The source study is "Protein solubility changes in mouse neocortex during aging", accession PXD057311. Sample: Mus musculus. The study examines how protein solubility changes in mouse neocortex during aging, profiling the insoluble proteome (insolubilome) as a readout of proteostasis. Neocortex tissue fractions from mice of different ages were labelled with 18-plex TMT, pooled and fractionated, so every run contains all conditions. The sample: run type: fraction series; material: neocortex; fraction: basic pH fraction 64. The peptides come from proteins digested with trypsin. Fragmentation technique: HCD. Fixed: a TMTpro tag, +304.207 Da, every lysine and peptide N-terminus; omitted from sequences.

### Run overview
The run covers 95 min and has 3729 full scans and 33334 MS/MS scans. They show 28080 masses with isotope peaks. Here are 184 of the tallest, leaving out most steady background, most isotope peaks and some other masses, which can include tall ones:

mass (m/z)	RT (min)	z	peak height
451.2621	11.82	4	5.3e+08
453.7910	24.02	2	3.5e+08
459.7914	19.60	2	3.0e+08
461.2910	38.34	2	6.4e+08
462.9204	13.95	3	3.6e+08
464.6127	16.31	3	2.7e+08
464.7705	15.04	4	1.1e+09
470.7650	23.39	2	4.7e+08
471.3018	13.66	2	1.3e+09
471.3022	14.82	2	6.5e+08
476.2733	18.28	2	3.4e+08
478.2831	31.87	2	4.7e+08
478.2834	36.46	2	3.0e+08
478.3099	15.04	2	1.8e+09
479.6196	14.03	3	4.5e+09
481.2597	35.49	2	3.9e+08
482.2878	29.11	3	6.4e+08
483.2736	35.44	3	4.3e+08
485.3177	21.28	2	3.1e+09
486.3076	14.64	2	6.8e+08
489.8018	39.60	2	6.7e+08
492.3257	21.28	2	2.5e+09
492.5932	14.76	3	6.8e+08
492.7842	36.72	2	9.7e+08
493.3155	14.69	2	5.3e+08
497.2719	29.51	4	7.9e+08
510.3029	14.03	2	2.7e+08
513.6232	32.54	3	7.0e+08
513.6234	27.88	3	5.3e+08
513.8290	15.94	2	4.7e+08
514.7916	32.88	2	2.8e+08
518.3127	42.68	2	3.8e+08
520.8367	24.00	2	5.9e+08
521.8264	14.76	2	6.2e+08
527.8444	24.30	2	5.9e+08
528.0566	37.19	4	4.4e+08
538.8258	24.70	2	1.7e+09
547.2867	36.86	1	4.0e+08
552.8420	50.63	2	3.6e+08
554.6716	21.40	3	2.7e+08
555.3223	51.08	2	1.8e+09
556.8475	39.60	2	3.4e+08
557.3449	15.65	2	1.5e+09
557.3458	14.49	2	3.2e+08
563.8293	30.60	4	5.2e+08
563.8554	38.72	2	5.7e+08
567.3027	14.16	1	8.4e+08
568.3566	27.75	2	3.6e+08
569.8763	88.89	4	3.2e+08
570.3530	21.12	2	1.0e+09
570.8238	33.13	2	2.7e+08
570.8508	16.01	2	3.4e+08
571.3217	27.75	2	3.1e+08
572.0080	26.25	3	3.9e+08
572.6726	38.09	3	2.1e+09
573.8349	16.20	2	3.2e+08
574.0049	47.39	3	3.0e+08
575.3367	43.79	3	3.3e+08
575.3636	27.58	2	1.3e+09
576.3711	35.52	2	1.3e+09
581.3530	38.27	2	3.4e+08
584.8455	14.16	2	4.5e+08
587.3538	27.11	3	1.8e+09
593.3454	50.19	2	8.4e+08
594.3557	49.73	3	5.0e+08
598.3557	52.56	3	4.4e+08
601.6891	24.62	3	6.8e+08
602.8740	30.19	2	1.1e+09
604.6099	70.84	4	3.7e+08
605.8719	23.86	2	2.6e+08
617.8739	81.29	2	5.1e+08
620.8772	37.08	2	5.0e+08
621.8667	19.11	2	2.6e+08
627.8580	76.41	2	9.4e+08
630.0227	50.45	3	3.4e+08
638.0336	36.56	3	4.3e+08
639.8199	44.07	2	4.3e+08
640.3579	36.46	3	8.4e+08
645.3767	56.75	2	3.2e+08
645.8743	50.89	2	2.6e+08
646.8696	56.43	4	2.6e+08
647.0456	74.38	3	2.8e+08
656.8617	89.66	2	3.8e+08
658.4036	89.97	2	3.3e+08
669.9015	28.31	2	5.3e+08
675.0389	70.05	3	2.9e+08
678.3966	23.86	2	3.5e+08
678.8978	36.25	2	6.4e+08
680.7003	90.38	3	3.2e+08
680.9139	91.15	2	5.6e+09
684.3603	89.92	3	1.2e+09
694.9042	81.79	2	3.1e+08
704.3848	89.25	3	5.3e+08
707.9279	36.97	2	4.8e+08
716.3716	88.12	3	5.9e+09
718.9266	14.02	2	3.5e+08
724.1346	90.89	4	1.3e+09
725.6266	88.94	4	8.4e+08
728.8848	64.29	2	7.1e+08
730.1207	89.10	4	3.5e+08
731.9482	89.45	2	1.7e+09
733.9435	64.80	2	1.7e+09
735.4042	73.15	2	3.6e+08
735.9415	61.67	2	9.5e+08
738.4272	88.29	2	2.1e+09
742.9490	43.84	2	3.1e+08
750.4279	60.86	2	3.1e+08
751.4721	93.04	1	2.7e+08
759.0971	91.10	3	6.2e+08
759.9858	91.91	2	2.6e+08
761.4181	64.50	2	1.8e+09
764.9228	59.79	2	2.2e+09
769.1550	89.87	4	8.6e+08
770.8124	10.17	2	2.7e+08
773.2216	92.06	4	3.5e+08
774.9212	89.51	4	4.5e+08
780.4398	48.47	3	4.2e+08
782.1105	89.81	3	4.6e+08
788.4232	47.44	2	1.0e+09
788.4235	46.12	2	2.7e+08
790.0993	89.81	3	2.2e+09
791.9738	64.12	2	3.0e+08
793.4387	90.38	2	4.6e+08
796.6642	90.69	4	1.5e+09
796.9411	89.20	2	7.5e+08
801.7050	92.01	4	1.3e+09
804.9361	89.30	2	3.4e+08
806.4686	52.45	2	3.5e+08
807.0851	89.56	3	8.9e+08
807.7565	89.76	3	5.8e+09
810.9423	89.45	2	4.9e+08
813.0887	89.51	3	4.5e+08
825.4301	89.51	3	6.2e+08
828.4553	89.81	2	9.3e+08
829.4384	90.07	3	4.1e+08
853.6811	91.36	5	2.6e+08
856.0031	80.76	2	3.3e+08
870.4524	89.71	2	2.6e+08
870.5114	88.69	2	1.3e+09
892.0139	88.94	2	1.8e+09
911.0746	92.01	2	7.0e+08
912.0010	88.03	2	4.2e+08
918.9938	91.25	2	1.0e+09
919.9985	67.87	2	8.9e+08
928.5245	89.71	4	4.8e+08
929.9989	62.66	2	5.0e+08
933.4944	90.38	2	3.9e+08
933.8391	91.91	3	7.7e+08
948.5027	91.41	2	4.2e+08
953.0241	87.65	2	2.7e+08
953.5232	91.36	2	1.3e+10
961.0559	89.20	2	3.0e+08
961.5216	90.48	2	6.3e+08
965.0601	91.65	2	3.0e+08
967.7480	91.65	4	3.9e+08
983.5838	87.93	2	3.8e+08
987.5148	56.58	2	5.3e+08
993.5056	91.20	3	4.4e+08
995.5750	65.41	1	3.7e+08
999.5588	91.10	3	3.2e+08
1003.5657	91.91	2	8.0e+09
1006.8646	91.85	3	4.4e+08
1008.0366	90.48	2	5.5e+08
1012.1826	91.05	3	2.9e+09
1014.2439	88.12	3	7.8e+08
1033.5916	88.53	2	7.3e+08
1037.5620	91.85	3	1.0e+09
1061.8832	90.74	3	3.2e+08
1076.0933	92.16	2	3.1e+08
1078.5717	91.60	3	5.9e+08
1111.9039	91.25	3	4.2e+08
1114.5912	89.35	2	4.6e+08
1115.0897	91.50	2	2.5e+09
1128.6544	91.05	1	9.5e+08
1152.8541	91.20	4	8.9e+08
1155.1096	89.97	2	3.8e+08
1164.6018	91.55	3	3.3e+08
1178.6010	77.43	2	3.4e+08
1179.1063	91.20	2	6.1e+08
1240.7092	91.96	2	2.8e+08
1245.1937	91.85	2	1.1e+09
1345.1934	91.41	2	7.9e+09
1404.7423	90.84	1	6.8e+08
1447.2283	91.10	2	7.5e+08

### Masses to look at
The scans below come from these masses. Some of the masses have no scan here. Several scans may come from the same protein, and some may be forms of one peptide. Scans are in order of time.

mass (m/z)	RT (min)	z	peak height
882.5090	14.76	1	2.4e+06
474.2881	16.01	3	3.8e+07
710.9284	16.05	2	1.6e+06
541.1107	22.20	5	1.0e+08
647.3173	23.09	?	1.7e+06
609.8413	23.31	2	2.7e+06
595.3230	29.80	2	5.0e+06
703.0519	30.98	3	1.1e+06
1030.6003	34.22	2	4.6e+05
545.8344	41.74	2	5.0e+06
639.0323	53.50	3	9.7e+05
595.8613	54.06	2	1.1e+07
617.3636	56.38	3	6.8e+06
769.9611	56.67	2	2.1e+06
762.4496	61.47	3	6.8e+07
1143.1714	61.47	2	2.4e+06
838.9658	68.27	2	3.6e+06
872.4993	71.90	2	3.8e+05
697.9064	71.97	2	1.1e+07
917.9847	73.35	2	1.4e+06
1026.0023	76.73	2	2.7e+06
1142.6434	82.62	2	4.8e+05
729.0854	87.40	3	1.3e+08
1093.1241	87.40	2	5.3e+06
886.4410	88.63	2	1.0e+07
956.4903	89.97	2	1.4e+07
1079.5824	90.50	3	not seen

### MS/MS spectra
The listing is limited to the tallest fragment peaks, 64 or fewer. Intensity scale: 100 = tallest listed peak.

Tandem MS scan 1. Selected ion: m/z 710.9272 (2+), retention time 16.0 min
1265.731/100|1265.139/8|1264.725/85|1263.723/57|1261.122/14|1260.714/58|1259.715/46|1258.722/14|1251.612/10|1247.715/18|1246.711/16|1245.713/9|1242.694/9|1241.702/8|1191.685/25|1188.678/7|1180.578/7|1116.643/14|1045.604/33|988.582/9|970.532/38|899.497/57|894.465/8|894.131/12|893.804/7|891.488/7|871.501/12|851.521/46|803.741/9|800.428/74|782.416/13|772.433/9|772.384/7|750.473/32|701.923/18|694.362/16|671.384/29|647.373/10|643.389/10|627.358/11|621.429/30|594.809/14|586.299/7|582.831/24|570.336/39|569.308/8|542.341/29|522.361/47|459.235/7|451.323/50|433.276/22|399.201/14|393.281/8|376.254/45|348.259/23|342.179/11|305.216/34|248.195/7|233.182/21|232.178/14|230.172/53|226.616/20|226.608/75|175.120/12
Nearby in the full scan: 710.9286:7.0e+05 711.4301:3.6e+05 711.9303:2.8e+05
Plausible peptides:
  AGHTEVAK 0.99
Matched peaks: 305.216 is cleaved tag, 348.259 is a1, 376.254 is b1, 433.276 is b2, 451.323 is y1, 522.361 is y2, 542.341 is a3, 570.336 is b3, 621.429 is y3, 643.389 is a4, 671.384 is b4, 701.923 is p-H2O^2+, 750.473 is y4, 772.433 is a5, 782.416 is b5-H2O, 800.428 is b5, 851.521 is y5, 871.501 is a6, 899.497 is b6, 970.532 is b7, 988.582 is y6, 1045.604 is y7

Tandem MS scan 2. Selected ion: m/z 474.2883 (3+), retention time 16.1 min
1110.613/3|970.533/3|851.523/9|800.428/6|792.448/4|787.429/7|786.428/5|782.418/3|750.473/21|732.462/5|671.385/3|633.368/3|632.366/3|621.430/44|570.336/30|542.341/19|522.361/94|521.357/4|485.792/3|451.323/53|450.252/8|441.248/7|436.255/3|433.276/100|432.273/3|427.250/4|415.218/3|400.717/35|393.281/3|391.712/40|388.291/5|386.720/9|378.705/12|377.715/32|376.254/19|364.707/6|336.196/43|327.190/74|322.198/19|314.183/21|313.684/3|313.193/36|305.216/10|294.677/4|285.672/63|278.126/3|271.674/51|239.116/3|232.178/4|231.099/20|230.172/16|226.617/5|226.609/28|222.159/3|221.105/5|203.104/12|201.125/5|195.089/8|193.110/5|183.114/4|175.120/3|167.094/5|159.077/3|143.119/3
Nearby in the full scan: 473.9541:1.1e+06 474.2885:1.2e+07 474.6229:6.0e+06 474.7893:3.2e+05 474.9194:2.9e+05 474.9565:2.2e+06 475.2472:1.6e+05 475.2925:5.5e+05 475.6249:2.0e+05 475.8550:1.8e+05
The same neutral mass as scan 1, at another charge and at about the same time. Shared peaks include that scan's b4, b5, b7, y1, y2, y3, y4 and y5.
Plausible peptides:
  AGHTEVAK 0.99
Matched peaks: 167.094 is GH-CO internal, 195.089 is GH internal, 203.104 is TE-CO internal, 221.105 is HT-H2O internal, 231.099 is TE internal, 239.116 is HT internal, 285.672 is b3^2+, 305.216 is cleaved tag, 327.190 is b4-H2O^2+, 336.196 is b4^2+, 376.254 is b1, 391.712 is b5-H2O^2+, 400.717 is b5^2+, 433.276 is b2, 441.248 is b6-H2O^2+, 450.252 is b6^2+, 451.323 is y1, 485.792 is y6-H2O^2+, 522.361 is y2, 542.341 is a3, 570.336 is b3, 621.430 is y3, 671.385 is b4, 732.462 is y4-H2O, 750.473 is y4, 782.418 is b5-H2O, 800.428 is b5, 851.523 is y5, 970.533 is b7

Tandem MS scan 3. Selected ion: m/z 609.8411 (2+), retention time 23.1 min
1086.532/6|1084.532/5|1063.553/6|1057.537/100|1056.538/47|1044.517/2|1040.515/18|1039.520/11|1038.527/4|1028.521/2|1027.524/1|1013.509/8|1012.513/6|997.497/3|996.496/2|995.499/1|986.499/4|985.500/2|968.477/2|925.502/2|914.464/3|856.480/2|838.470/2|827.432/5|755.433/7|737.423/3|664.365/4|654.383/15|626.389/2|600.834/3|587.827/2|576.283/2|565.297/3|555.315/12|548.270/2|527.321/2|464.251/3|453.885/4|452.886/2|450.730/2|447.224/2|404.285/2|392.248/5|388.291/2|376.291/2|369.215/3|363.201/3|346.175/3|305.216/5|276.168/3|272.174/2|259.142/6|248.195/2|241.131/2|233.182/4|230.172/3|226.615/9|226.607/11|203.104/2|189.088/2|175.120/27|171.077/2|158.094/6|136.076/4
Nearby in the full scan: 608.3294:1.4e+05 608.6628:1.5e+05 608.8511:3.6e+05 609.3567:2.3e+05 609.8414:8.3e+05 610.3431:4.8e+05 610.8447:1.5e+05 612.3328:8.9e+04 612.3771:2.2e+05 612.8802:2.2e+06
Plausible peptides:
  SYVTTSTR 0.99
Matched peaks: 136.076 is immonium Y, 158.094 is y1-NH3, 175.120 is y1, 259.142 is y2-NH3, 276.168 is y2, 305.216 is cleaved tag, 346.175 is y3-NH3, 363.201 is y3, 392.248 is b1, 447.224 is y4-NH3, 464.251 is y4, 527.321 is a2, 548.270 is y5-NH3, 555.315 is b2, 565.297 is y5, 600.834 is p-H2O^2+, 626.389 is a3, 654.383 is b3, 664.365 is y6, 737.423 is b4-H2O, 755.433 is b4, 827.432 is y7, 838.470 is b5-H2O, 856.480 is b5, 925.502 is b6-H2O

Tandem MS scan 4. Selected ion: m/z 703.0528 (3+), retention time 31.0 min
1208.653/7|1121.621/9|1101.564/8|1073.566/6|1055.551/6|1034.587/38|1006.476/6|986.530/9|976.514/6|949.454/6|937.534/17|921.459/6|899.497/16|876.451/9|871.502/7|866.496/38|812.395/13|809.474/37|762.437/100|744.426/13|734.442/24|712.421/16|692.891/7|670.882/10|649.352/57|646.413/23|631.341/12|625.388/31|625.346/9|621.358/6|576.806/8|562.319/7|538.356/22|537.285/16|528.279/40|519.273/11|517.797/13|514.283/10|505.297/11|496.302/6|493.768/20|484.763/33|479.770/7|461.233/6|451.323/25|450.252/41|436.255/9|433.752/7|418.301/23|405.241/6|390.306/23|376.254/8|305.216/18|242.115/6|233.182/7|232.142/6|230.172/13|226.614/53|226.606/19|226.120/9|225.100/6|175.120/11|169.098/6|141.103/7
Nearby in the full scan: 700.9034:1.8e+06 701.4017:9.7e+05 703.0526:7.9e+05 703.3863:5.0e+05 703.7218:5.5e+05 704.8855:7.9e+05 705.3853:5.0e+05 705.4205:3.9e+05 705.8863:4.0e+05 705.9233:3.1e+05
Plausible peptides:
  AEGSLHSSPAGPSSSK 0.99
Matched peaks: 141.103 is PA-CO internal, 169.098 is PA internal, 225.100 is HS internal, 226.120 is PAG internal, 242.115 is GPS internal, 305.216 is cleaved tag, 376.254 is b1, 405.241 is y5^2+, 433.752 is y6^2+, 450.252 is b6^2+, 451.323 is y1, 484.763 is b7-H2O^2+, 493.768 is b7^2+, 505.297 is b2, 517.797 is y8^2+, 528.279 is b8-H2O^2+, 537.285 is b8^2+, 538.356 is y2, 562.319 is b3, 576.806 is b9-H2O^2+, 621.358 is a4, 625.388 is y3, 631.341 is b4-H2O, 649.352 is b4, 712.421 is y4, 734.442 is a5, 744.426 is b5-H2O, 762.437 is b5, 809.474 is y5, 866.496 is y6, 871.502 is a6, 899.497 is b6, 937.534 is y7, 986.530 is b7, 1034.587 is y8, 1055.551 is b8-H2O, 1073.566 is b8, 1121.621 is y9, 1208.653 is y10

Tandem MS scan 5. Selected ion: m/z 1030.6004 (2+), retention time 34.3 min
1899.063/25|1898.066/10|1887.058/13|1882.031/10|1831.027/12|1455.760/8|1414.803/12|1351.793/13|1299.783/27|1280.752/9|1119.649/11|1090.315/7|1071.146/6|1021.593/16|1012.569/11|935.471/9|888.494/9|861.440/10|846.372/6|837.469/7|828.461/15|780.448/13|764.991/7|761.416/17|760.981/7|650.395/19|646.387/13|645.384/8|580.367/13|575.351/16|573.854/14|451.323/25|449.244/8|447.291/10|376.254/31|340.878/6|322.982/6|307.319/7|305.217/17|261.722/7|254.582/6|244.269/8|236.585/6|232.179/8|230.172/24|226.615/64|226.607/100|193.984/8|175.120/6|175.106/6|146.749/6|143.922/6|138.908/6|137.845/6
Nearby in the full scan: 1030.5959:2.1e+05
Plausible peptides:
  AAQADSKAEEK 0.99
Matched peaks: 305.217 is cleaved tag, 376.254 is b1, 447.291 is b2, 451.323 is y1, 575.351 is b3, 580.367 is y2, 646.387 is b4, 650.395 is y6^2+, 761.416 is b5, 780.448 is y4, 1021.593 is p-H2O^2+, 1280.752 is b7, 1299.783 is y6, 1351.793 is b8, 1414.803 is y7

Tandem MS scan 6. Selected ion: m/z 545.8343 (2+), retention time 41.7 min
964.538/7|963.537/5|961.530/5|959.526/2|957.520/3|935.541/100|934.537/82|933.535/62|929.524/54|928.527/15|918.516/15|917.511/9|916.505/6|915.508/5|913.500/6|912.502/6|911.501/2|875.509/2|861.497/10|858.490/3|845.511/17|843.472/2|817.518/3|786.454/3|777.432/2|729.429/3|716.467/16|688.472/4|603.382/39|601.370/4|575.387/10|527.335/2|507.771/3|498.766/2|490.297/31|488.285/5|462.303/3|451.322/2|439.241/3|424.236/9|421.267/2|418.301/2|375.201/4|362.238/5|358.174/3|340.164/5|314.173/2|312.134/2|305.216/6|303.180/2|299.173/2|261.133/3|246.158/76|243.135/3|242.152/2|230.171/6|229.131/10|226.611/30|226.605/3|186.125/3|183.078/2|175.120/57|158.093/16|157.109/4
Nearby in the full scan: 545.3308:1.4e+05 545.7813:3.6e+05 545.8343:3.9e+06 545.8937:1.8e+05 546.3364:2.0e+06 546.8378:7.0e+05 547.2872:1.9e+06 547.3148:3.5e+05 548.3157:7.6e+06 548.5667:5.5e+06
Plausible peptides:
  GQLLEAR 0.99
Matched peaks: 157.109 is y1-H2O, 158.093 is y1-NH3, 175.120 is y1, 229.131 is y2-NH3, 246.158 is y2, 305.216 is cleaved tag, 314.173 is LEA internal, 358.174 is y3-NH3, 362.238 is b1, 375.201 is y3, 462.303 is a2, 488.285 is y4, 490.297 is b2, 575.387 is a3, 601.370 is y5, 603.382 is b3, 688.472 is a4, 716.467 is b4, 729.429 is y6, 817.518 is a5, 845.511 is b5

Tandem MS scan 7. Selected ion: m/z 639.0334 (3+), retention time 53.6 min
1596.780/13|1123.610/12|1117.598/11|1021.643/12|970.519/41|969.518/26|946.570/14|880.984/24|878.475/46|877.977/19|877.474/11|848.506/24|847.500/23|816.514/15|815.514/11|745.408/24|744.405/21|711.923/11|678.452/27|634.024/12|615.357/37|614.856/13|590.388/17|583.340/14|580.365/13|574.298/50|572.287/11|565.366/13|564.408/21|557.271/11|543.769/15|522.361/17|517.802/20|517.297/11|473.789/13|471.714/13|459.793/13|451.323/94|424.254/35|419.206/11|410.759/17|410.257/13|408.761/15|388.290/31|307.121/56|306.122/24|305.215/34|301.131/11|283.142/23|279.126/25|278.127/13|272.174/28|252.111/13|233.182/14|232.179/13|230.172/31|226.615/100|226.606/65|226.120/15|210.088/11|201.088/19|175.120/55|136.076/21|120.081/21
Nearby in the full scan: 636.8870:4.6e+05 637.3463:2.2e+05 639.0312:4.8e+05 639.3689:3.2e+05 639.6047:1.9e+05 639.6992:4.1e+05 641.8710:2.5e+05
Plausible peptides:
  RGLSEVPQGIPSNTR 0.90
Matched peaks: 175.120 is y1, 305.215 is cleaved tag, 424.254 is b5^2+, 473.789 is b6^2+, 557.271 is y5-NH3, 574.298 is y5, 614.856 is b9^2+, 744.405 is y7, 847.500 is b5, 848.506 is b5 13C, 946.570 is b6, 969.518 is y9

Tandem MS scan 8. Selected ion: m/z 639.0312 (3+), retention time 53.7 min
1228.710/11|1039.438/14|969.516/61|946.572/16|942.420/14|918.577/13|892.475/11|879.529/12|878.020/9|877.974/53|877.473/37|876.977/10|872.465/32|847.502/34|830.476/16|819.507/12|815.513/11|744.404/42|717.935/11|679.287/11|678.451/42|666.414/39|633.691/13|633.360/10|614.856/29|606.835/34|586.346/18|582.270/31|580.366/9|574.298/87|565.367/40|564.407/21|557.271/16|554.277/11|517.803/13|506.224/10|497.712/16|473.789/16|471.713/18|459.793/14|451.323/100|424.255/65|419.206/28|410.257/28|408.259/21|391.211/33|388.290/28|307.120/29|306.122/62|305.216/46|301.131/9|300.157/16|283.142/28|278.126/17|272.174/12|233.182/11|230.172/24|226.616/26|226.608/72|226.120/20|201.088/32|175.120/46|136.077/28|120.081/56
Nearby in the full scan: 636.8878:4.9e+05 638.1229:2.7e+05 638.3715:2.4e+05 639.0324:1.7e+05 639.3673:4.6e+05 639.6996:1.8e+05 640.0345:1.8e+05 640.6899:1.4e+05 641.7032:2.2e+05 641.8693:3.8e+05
The same precursor as scan 7 and at about the same time. The peaks in common include that scan's b5^2+, b6, b6^2+, b9^2+, y1, y5, y7 and y9.
Plausible peptides:
  RGLSEVPQGIPSNTR 0.99
Matched peaks: 175.120 is y1, 283.142 is PQG internal, 305.216 is cleaved tag, 424.255 is b5^2+, 473.789 is b6^2+, 557.271 is y5-NH3, 574.298 is y5, 586.346 is b8^2+, 614.856 is b9^2+, 633.360 is p-NH3^3+, 633.691 is p-NH3^3+ 13C, 744.404 is y7, 819.507 is a5, 830.476 is b5-NH3, 847.502 is b5, 872.465 is y8, 918.577 is a6, 946.572 is b6, 969.516 is y9, 1228.710 is b9

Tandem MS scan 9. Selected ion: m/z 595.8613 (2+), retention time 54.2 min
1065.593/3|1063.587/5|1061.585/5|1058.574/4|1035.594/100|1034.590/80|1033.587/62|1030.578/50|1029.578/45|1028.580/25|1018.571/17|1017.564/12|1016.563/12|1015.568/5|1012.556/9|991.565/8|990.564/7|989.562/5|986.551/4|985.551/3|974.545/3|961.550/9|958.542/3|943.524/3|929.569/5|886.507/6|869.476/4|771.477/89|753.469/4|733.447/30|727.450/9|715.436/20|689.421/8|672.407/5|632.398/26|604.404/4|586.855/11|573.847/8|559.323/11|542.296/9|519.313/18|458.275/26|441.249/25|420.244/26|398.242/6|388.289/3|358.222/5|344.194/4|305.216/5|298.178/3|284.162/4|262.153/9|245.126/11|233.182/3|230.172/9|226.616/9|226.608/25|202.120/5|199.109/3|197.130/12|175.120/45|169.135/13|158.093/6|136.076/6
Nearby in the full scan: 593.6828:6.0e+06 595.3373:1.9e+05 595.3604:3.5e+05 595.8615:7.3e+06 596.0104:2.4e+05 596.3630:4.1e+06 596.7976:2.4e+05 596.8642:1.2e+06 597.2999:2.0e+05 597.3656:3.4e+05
Plausible peptides:
  DVLTPVSR 0.99
Matched peaks: 158.093 is y1-NH3, 175.120 is y1, 245.126 is y2-NH3, 262.153 is y2, 284.162 is PVS internal, 298.178 is TPV internal, 305.216 is cleaved tag, 344.194 is y3-NH3, 420.244 is b1, 441.249 is y4-NH3, 458.275 is y4, 519.313 is b2, 542.296 is y5-NH3, 559.323 is y5, 586.855 is p-H2O^2+, 604.404 is a3, 632.398 is b3, 672.407 is y6, 715.436 is b4-H2O, 733.447 is b4, 753.469 is y7-H2O, 771.477 is y7, 929.569 is b6

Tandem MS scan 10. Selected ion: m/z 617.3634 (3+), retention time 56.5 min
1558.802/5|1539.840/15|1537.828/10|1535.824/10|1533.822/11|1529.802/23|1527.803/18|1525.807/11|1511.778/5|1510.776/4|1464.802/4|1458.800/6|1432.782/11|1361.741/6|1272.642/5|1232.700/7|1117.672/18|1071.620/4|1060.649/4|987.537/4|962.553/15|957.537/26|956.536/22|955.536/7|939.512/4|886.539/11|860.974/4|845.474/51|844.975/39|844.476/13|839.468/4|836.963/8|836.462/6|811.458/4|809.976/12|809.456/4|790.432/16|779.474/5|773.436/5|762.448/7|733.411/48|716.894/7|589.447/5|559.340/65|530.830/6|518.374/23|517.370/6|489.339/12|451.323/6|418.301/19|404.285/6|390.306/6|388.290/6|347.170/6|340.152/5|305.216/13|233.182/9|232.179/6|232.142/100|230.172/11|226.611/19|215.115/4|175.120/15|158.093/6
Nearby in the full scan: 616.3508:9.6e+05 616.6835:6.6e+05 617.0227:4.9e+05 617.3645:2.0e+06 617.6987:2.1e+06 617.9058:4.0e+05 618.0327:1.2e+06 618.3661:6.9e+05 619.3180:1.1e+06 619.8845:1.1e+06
Plausible peptides:
  LAEDGPAIKDGR 0.99
Matched peaks: 158.093 is y1-NH3, 175.120 is y1, 215.115 is y2-NH3, 232.142 is y2, 305.216 is cleaved tag, 347.170 is y3, 390.306 is a1, 418.301 is b1, 489.339 is b2, 530.830 is y7^2+, 559.340 is y8^2+, 716.894 is y11^2+, 733.411 is b4, 762.448 is y4-NH3, 779.474 is y4, 790.432 is b5, 809.976 is b10^2+, 886.539 is PAIKDG internal, 1060.649 is y7, 1117.672 is y8, 1232.700 is y9, 1361.741 is y10, 1432.782 is y11

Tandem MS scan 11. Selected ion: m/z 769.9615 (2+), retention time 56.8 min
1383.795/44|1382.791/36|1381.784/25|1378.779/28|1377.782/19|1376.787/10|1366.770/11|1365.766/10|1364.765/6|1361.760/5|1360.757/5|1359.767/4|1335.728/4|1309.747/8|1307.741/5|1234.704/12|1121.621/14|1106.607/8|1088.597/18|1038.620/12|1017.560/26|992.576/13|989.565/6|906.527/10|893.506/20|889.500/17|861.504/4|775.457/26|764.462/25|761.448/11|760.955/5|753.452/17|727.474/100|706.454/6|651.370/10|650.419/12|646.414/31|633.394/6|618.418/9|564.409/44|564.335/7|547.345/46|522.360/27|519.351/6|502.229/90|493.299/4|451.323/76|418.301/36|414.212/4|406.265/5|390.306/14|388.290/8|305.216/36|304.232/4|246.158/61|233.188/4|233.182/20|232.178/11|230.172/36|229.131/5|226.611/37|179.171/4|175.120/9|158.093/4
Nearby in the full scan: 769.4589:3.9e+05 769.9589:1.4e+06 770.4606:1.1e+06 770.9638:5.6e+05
Plausible peptides:
  LEVENQAK 0.99
Matched peaks: 305.216 is cleaved tag, 390.306 is a1, 418.301 is b1, 451.323 is y1, 519.351 is a2, 522.360 is y2, 547.345 is b2, 618.418 is a3, 633.394 is y3-NH3, 646.414 is b3, 650.419 is y3, 760.955 is p-H2O^2+, 761.448 is p-NH3^2+, 764.462 is y4, 775.457 is b4, 861.504 is a5, 889.500 is b5, 893.506 is y5, 989.565 is a6, 992.576 is y6, 1017.560 is b6, 1088.597 is b7, 1121.621 is y7

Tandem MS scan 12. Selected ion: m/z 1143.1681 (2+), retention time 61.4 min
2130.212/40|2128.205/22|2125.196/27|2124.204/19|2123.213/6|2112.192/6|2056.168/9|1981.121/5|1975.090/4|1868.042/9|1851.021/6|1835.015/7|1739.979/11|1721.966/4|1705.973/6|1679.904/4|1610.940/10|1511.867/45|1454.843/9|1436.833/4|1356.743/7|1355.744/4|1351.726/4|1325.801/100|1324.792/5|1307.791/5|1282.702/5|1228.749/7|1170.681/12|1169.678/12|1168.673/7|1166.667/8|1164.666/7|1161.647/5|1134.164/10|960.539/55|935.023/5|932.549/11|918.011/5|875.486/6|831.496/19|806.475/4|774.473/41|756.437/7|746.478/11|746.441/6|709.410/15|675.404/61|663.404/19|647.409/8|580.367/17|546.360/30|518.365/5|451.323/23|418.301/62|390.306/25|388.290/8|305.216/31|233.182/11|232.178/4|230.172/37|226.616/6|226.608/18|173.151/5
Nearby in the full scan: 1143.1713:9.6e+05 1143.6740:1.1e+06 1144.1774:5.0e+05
Plausible peptides:
  IQEVGEPSKEEK 0.99
Matched peaks: 305.216 is cleaved tag, 390.306 is a1, 418.301 is b1, 451.323 is y1, 518.365 is a2, 546.360 is b2, 580.367 is y2, 647.409 is a3, 663.404 is y6^2+, 675.404 is b3, 709.410 is y3, 746.441 is EPSK internal, 746.478 is a4, 756.437 is y8^2+, 774.473 is b4, 831.496 is b5, 875.486 is PSKEE internal, 918.011 is b11^2+, 932.549 is a6, 960.539 is b6, 1134.164 is p-H2O^2+, 1228.749 is y5, 1307.791 is y6-H2O, 1325.801 is y6, 1436.833 is y7-H2O, 1454.843 is y7, 1511.867 is y8, 1610.940 is y9, 1705.973 is b10, 1721.966 is y10-H2O, 1739.979 is y10, 1835.015 is b11, 1851.021 is y11-NH3, 1868.042 is y11

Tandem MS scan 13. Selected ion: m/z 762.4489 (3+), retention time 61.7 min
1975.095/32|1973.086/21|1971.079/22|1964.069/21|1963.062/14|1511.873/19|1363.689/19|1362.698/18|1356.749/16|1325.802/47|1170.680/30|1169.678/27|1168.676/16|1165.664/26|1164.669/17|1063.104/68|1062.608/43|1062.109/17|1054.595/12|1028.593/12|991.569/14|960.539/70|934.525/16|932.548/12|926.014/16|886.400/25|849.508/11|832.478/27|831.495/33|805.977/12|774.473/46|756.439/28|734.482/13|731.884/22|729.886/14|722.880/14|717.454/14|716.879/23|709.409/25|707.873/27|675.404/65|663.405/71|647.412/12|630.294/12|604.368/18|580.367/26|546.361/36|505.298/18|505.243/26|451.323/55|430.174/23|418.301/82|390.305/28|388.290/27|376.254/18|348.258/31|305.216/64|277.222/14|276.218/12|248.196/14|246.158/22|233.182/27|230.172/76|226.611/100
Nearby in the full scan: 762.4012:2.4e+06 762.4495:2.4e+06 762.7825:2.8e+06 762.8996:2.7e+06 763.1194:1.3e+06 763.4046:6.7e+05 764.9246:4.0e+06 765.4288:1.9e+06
The same neutral mass as scan 12, in a different charge state and at about the same time. Recurring here: scan 12's b6, y1, y2, y3, y6, y6^2+, y8 and y8^2+.
Plausible peptides:
  IQEVGEPSKEEK 0.99
Matched peaks: 305.216 is cleaved tag, 390.305 is a1, 418.301 is b1, 451.323 is y1, 546.361 is b2, 580.367 is y2, 647.412 is a3, 663.405 is y6^2+, 675.404 is b3, 709.409 is y3, 756.439 is y8^2+, 774.473 is b4, 805.977 is y9^2+, 831.495 is b5, 926.014 is y11-NH3^2+, 932.548 is a6, 934.525 is y11^2+, 960.539 is b6, 1325.802 is y6, 1511.873 is y8

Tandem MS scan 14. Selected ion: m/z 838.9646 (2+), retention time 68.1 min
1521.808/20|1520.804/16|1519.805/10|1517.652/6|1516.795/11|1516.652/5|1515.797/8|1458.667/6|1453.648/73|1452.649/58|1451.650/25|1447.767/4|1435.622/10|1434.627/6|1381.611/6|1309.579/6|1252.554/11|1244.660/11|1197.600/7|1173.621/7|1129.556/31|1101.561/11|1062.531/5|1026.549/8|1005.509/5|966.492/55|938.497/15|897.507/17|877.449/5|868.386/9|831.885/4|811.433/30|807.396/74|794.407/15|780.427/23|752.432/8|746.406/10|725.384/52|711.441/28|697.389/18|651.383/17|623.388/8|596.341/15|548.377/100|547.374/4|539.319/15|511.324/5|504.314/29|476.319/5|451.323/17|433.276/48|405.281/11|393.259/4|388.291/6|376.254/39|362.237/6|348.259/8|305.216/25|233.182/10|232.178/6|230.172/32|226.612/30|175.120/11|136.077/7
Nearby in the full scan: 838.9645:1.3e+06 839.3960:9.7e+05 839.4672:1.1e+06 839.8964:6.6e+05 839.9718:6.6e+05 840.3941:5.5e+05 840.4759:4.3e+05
Plausible peptides:
  QAFEGEYPK 0.99
Matched peaks: 136.077 is immonium Y, 305.216 is cleaved tag, 405.281 is a1, 433.276 is b1, 451.323 is y1, 476.319 is a2, 504.314 is b2, 548.377 is y2, 623.388 is a3, 651.383 is b3, 711.441 is y3, 752.432 is a4, 780.427 is b4, 897.507 is y5, 938.497 is a6, 966.492 is b6, 1026.549 is y6, 1101.561 is a7, 1129.556 is b7, 1173.621 is y7, 1244.660 is y8
Likely interfering peptide: GPSAEMQGYM(ox)MR [z=2] - 175.120 is y1, 746.406 is b5, 877.449 is b6, 1005.509 is b7, 1062.531 is b8

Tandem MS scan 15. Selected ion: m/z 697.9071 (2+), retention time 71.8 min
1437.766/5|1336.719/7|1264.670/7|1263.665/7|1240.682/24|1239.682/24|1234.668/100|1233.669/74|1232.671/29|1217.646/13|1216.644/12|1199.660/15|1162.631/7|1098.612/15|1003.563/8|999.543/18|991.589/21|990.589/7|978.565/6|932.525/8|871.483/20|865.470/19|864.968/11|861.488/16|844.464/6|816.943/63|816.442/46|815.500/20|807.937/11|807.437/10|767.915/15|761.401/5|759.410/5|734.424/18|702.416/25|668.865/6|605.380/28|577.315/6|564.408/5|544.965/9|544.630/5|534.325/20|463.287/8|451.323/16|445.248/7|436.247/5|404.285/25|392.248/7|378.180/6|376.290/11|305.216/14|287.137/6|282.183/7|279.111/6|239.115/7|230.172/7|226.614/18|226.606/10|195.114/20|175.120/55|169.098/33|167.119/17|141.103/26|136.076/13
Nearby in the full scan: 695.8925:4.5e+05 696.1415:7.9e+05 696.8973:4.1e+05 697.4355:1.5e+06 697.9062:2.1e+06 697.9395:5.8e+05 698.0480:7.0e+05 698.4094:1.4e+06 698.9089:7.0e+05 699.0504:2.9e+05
Plausible peptides:
  SAAPAIYLER 0.99
Matched peaks: 136.076 is immonium Y, 175.120 is y1, 287.137 is y2-NH3, 305.216 is cleaved tag, 392.248 is b1, 463.287 is b2, 534.325 is b3, 702.416 is b5, 815.500 is b6, 844.464 is y7-NH3, 861.488 is y7, 932.525 is y8, 978.565 is b7, 1003.563 is y9

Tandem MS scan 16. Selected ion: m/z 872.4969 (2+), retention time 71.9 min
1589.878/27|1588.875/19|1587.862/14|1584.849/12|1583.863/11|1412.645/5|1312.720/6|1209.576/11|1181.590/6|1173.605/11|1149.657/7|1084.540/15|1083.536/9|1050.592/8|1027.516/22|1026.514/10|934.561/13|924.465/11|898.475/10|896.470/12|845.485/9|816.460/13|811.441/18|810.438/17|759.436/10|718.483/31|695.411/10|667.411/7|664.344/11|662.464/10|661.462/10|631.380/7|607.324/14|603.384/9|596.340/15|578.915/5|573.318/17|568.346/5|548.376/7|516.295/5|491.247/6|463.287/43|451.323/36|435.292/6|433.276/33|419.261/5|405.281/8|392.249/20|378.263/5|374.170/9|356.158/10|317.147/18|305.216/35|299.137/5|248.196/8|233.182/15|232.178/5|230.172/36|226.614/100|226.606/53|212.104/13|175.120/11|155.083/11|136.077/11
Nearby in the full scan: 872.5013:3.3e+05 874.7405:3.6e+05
Plausible peptides:
  QYVDSEGPLK 0.99
Matched peaks: 136.077 is immonium Y, 305.216 is cleaved tag, 405.281 is a1, 433.276 is b1, 451.323 is y1, 516.295 is y7-H2O^2+, 568.346 is a2, 596.340 is b2, 661.462 is y3, 667.411 is a3, 695.411 is b3, 718.483 is y4, 810.438 is b4, 811.441 is b4 13C, 934.561 is y6, 1026.514 is b6, 1083.536 is b7

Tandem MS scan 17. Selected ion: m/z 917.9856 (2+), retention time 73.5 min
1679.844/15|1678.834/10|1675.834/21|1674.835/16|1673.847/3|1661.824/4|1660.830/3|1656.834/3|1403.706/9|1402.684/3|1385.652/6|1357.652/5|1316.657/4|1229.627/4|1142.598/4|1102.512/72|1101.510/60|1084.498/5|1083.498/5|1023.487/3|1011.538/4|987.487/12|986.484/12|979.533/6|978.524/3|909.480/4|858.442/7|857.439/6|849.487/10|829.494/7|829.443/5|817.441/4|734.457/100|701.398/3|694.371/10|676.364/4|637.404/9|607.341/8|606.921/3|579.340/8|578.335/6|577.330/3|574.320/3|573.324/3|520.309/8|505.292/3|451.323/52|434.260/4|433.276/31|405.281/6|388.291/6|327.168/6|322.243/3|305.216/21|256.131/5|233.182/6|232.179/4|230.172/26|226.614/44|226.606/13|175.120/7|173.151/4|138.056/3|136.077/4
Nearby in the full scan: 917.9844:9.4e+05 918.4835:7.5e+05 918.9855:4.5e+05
Plausible peptides:
  QSSSYEDPWK 0.99
Matched peaks: 136.077 is immonium Y, 305.216 is cleaved tag, 405.281 is a1, 433.276 is b1, 451.323 is y1, 520.309 is b2, 607.341 is b3, 637.404 is y2, 676.364 is b4-H2O, 694.371 is b4, 734.457 is y3, 829.443 is a5, 849.487 is y4, 857.439 is b5, 978.524 is y5, 986.484 is b6, 987.487 is b6 13C, 1083.498 is b7-H2O, 1084.498 is b7-H2O 13C, 1101.510 is b7, 1102.512 is b7 13C, 1385.652 is y9-NH3, 1402.684 is y9

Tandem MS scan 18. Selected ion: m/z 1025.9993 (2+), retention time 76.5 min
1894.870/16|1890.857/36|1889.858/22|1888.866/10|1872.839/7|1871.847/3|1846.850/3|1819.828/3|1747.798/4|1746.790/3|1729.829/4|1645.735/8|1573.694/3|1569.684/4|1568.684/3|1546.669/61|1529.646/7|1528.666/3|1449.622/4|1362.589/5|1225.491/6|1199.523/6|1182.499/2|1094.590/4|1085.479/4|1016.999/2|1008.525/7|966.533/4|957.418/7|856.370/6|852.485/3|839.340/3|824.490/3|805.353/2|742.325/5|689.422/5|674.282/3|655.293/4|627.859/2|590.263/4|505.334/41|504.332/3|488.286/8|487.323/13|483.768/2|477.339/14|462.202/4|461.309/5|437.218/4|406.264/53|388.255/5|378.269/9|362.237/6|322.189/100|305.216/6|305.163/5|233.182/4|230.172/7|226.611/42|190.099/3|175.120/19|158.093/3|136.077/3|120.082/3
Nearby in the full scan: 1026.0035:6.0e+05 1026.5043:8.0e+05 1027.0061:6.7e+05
Plausible peptides:
  TVPSYNQTNSSMDFR 0.99
Matched peaks: 120.082 is immonium F, 136.077 is immonium Y, 158.093 is y1-NH3, 175.120 is y1, 305.163 is y2-NH3, 305.216 is cleaved tag, 322.189 is y2, 378.269 is a1, 406.264 is b1, 437.218 is y3, 462.202 is PSYN internal, 477.339 is a2, 487.323 is b2-H2O, 505.334 is b2, 590.263 is PSYNQ internal, 655.293 is y5, 689.422 is b4, 742.325 is y6, 824.490 is a5, 839.340 is y7-NH3, 852.485 is b5, 856.370 is y7, 957.418 is y8, 966.533 is b6, 1016.999 is p-H2O^2+, 1085.479 is y9, 1094.590 is b7, 1182.499 is y10-NH3, 1199.523 is y10, 1362.589 is y11, 1449.622 is y12, 1528.666 is y13-H2O, 1529.646 is y13-NH3, 1546.669 is y13, 1645.735 is y14, 1729.829 is b13

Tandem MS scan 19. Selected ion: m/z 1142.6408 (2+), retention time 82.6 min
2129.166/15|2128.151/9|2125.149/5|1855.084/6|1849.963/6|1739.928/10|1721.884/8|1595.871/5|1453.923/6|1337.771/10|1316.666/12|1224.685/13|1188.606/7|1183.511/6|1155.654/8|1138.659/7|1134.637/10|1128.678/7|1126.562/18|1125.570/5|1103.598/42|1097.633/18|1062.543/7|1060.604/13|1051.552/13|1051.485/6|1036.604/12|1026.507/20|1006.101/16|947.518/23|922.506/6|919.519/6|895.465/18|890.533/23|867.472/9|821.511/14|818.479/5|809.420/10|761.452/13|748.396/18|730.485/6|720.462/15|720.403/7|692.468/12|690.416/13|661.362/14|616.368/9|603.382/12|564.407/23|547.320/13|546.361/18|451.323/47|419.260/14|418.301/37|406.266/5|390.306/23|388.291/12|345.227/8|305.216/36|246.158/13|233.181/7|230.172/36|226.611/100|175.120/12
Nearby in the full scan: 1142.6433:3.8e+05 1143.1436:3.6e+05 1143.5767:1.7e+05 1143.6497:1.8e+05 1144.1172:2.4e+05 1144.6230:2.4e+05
Plausible peptides:
  IQGSAGEISTSQEQLK 0.99
Matched peaks: 305.216 is cleaved tag, 390.306 is a1, 418.301 is b1, 451.323 is y1, 546.361 is b2, 564.407 is y2, 603.382 is b3, 690.416 is b4, 692.468 is y3, 761.452 is b5, 818.479 is b6, 821.511 is y4, 919.519 is a7, 947.518 is b7, 1036.604 is y6, 1060.604 is b8, 1224.685 is y8, 1337.771 is y9, 1849.963 is y15-NH3

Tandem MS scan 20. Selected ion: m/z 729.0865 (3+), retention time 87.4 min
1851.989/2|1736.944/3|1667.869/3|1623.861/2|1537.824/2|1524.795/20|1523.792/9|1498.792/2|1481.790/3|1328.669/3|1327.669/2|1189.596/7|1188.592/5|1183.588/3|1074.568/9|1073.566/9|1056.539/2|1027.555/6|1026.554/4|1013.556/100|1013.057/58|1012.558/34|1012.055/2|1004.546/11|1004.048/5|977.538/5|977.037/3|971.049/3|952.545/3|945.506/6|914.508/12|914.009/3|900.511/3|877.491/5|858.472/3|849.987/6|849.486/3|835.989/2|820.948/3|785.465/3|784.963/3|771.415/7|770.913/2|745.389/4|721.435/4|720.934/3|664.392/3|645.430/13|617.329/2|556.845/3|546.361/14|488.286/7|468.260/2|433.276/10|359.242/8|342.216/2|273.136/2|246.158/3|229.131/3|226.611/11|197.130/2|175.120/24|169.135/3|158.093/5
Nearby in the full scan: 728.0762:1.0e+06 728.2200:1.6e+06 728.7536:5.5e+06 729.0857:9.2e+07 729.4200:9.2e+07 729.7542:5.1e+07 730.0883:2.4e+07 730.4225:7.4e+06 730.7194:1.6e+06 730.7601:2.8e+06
Plausible peptides:
  QLVPVRDQSLQEELAR 0.99
Matched peaks: 158.093 is y1-NH3, 175.120 is y1, 229.131 is y2-NH3, 246.158 is y2, 342.216 is y3-NH3, 359.242 is y3, 433.276 is b1, 468.260 is PVRD internal, 488.286 is y4, 546.361 is b2, 556.845 is b7^2+, 617.329 is y5, 645.430 is b3, 664.392 is b9^2+, 720.934 is b10^2+, 721.435 is b10^2+ 13C, 745.389 is y6, 770.913 is y13^2+, 784.963 is b11^2+, 785.465 is b11^2+ 13C, 849.486 is b12^2+, 849.987 is b12^2+ 13C, 858.472 is y7, 914.009 is b13^2+, 945.506 is y8, 1056.539 is y9-NH3, 1073.566 is y9, 1074.568 is y9 13C, 1188.592 is y10, 1189.596 is y10 13C, 1327.669 is y11-NH3, 1328.669 is y11-NH3 13C, 1523.792 is y13-NH3

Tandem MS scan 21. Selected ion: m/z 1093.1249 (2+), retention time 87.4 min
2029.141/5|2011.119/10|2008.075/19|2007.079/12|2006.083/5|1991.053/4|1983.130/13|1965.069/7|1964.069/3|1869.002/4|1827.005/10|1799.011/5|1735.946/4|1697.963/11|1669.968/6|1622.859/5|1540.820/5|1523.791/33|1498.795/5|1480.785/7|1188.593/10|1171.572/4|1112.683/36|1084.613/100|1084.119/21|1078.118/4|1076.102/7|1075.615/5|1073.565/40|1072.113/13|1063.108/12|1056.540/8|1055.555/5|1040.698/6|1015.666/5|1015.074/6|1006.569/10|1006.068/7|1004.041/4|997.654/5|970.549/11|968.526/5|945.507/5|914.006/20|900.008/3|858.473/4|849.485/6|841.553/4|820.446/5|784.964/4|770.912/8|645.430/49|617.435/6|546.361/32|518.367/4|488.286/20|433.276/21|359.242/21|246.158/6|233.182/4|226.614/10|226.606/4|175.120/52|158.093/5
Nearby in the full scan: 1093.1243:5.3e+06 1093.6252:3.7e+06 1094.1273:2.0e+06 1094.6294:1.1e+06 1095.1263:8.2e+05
The same neutral mass as scan 20, in a different charge state and at about the same time. Recurring here: scan 20's y2, y3, y4, y7, y8, y9, y10 and y13^2+.
Plausible peptides:
  QLVPVRDQSLQEELAR 0.99
Matched peaks: 158.093 is y1-NH3, 175.120 is y1, 246.158 is y2, 359.242 is y3, 433.276 is b1, 488.286 is y4, 518.367 is a2, 546.361 is b2, 617.435 is a3, 645.430 is b3, 770.912 is y13^2+, 784.964 is b11^2+, 820.446 is y14^2+, 841.553 is b5, 849.485 is b12^2+, 858.473 is y7, 914.006 is b13^2+, 945.507 is y8, 970.549 is b14^2+, 997.654 is b6, 1006.068 is b15^2+, 1006.569 is b15^2+ 13C, 1055.555 is y9-H2O, 1056.540 is y9-NH3, 1073.565 is y9, 1084.119 is p-H2O^2+, 1084.613 is p-NH3^2+, 1112.683 is b7, 1171.572 is y10-NH3, 1188.593 is y10, 1523.791 is y13-NH3, 1540.820 is y13, 1622.859 is y14-NH3, 1669.968 is a12, 1697.963 is b12, 1735.946 is y15-NH3, 1799.011 is a13, 1827.005 is b13, 1983.130 is a15, 2011.119 is b15

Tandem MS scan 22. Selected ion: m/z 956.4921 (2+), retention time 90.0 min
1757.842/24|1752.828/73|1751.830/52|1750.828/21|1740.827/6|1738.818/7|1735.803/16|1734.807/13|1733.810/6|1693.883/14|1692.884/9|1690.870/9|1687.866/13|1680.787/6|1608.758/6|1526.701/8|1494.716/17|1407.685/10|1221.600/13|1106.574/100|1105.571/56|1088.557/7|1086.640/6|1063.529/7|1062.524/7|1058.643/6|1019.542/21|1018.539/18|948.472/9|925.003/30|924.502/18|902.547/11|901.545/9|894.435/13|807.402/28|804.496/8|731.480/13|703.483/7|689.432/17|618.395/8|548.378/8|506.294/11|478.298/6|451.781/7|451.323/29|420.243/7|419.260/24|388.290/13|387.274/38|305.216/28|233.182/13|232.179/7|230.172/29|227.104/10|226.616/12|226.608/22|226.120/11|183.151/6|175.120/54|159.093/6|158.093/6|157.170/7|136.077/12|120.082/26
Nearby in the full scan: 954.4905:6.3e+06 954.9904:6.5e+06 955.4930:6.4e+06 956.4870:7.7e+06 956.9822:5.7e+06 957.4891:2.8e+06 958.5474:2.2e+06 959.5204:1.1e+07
Plausible peptides:
  NSWDSPAFSNDVIR 0.90
Matched peaks: 120.082 is immonium F, 158.093 is y1-NH3, 159.093 is immonium W, 175.120 is y1, 305.216 is cleaved tag, 387.274 is y3, 419.260 is b1, 478.298 is a2, 506.294 is b2, 807.402 is b4, 894.435 is b5, 1018.539 is y9, 1019.542 is y9 13C, 1062.524 is b7, 1063.529 is b7 13C, 1105.571 is y10

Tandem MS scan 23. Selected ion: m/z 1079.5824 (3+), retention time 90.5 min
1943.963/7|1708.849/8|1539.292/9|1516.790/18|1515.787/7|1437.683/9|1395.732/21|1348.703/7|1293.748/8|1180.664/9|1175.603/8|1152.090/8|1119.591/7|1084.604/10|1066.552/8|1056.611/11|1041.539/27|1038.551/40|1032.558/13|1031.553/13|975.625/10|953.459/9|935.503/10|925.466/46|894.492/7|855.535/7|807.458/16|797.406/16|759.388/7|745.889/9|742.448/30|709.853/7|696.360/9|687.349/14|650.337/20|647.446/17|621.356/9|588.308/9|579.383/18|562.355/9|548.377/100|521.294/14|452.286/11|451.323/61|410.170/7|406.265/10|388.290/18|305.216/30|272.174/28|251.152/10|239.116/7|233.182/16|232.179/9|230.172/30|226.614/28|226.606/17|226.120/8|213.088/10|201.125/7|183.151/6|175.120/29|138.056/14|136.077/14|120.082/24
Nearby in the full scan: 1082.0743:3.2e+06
Plausible peptides:
  TSQSVSGEEVDTMEVQHLSQIVPK 0.90
Matched peaks: 305.216 is cleaved tag, 406.265 is b1, 451.323 is y1, 548.377 is y2, 621.356 is b3, 647.446 is y3, 807.458 is b5, 894.492 is b6, 975.625 is y6

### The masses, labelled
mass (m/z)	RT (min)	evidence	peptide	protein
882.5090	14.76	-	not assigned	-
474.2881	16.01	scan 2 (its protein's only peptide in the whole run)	AGHTEVAK	Ank1 (rests on one peptide)
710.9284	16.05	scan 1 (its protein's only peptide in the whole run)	AGHTEVAK	Ank1 (rests on one peptide)
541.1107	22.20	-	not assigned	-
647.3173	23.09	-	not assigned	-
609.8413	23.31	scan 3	SYVTTSTR	Vim
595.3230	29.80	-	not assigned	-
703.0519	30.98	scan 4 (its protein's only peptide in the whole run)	AEGSLHSSPAGPSSSK	Zc3h4 (rests on one peptide)
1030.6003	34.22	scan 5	AAQADSKAEEK	Reps1
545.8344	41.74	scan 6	GQLLEAR	Fto
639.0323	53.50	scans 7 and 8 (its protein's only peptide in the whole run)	RGLSEVPQGIPSNTR	Lrrc4 (rests on one peptide)
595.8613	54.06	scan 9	DVLTPVSR	Fto
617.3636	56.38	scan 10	LAEDGPAIKDGR	Magi3
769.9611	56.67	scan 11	LEVENQAK	Cog5
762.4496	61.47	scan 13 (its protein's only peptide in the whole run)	IQEVGEPSKEEK	Sec62 (rests on one peptide)
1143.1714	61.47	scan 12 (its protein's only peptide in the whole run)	IQEVGEPSKEEK	Sec62 (rests on one peptide)
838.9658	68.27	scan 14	QAFEGEYPK	Cog5
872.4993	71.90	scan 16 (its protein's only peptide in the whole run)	QYVDSEGPLK	Taf5l (rests on one peptide)
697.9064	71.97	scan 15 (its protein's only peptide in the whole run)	SAAPAIYLER	Lrrtm4 (rests on one peptide)
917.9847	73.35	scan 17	QSSSYEDPWK	Reps1
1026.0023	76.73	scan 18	TVPSYNQTNSSMDFR	Magi3
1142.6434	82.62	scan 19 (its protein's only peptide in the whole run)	IQGSAGEISTSQEQLK	Znfx1 (rests on one peptide)
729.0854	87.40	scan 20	QLVPVRDQSLQEELAR	Actn2
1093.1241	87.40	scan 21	QLVPVRDQSLQEELAR	Actn2
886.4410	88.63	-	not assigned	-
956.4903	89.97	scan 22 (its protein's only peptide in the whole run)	NSWDSPAFSNDVIR	Iqsec1 (rests on one peptide)
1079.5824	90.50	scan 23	TSQSVSGEEVDTMEVQHLSQIVPK	Atp2c1

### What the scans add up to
- Scans 5 and 17: 2 peptides of RalBP1-associated Eps domain-containing protein 1 (Reps1, O54916). These scans cover residues 271-280 and 669-679 of its 795 residues.
- Scans 6 and 9: 2 peptides of Alpha-ketoglutarate-dependent dioxygenase FTO (Fto, Q8BGW1). These scans cover residues 89-96 and 495-501 of its 502 residues.
- Scans 10 and 18: 2 peptides of Membrane-associated guanylate kinase, WW and PDZ domain-containing protein 3 (Magi3, Q9EQJ9). These scans cover residues 272-286 and 1051-1062 of its 1476 residues.
- Scans 11 and 14: 2 peptides of Conserved oligomeric Golgi complex subunit 5 (Cog5, Q8C0L8). These scans cover residues 206-213 and 376-384 of its 829 residues.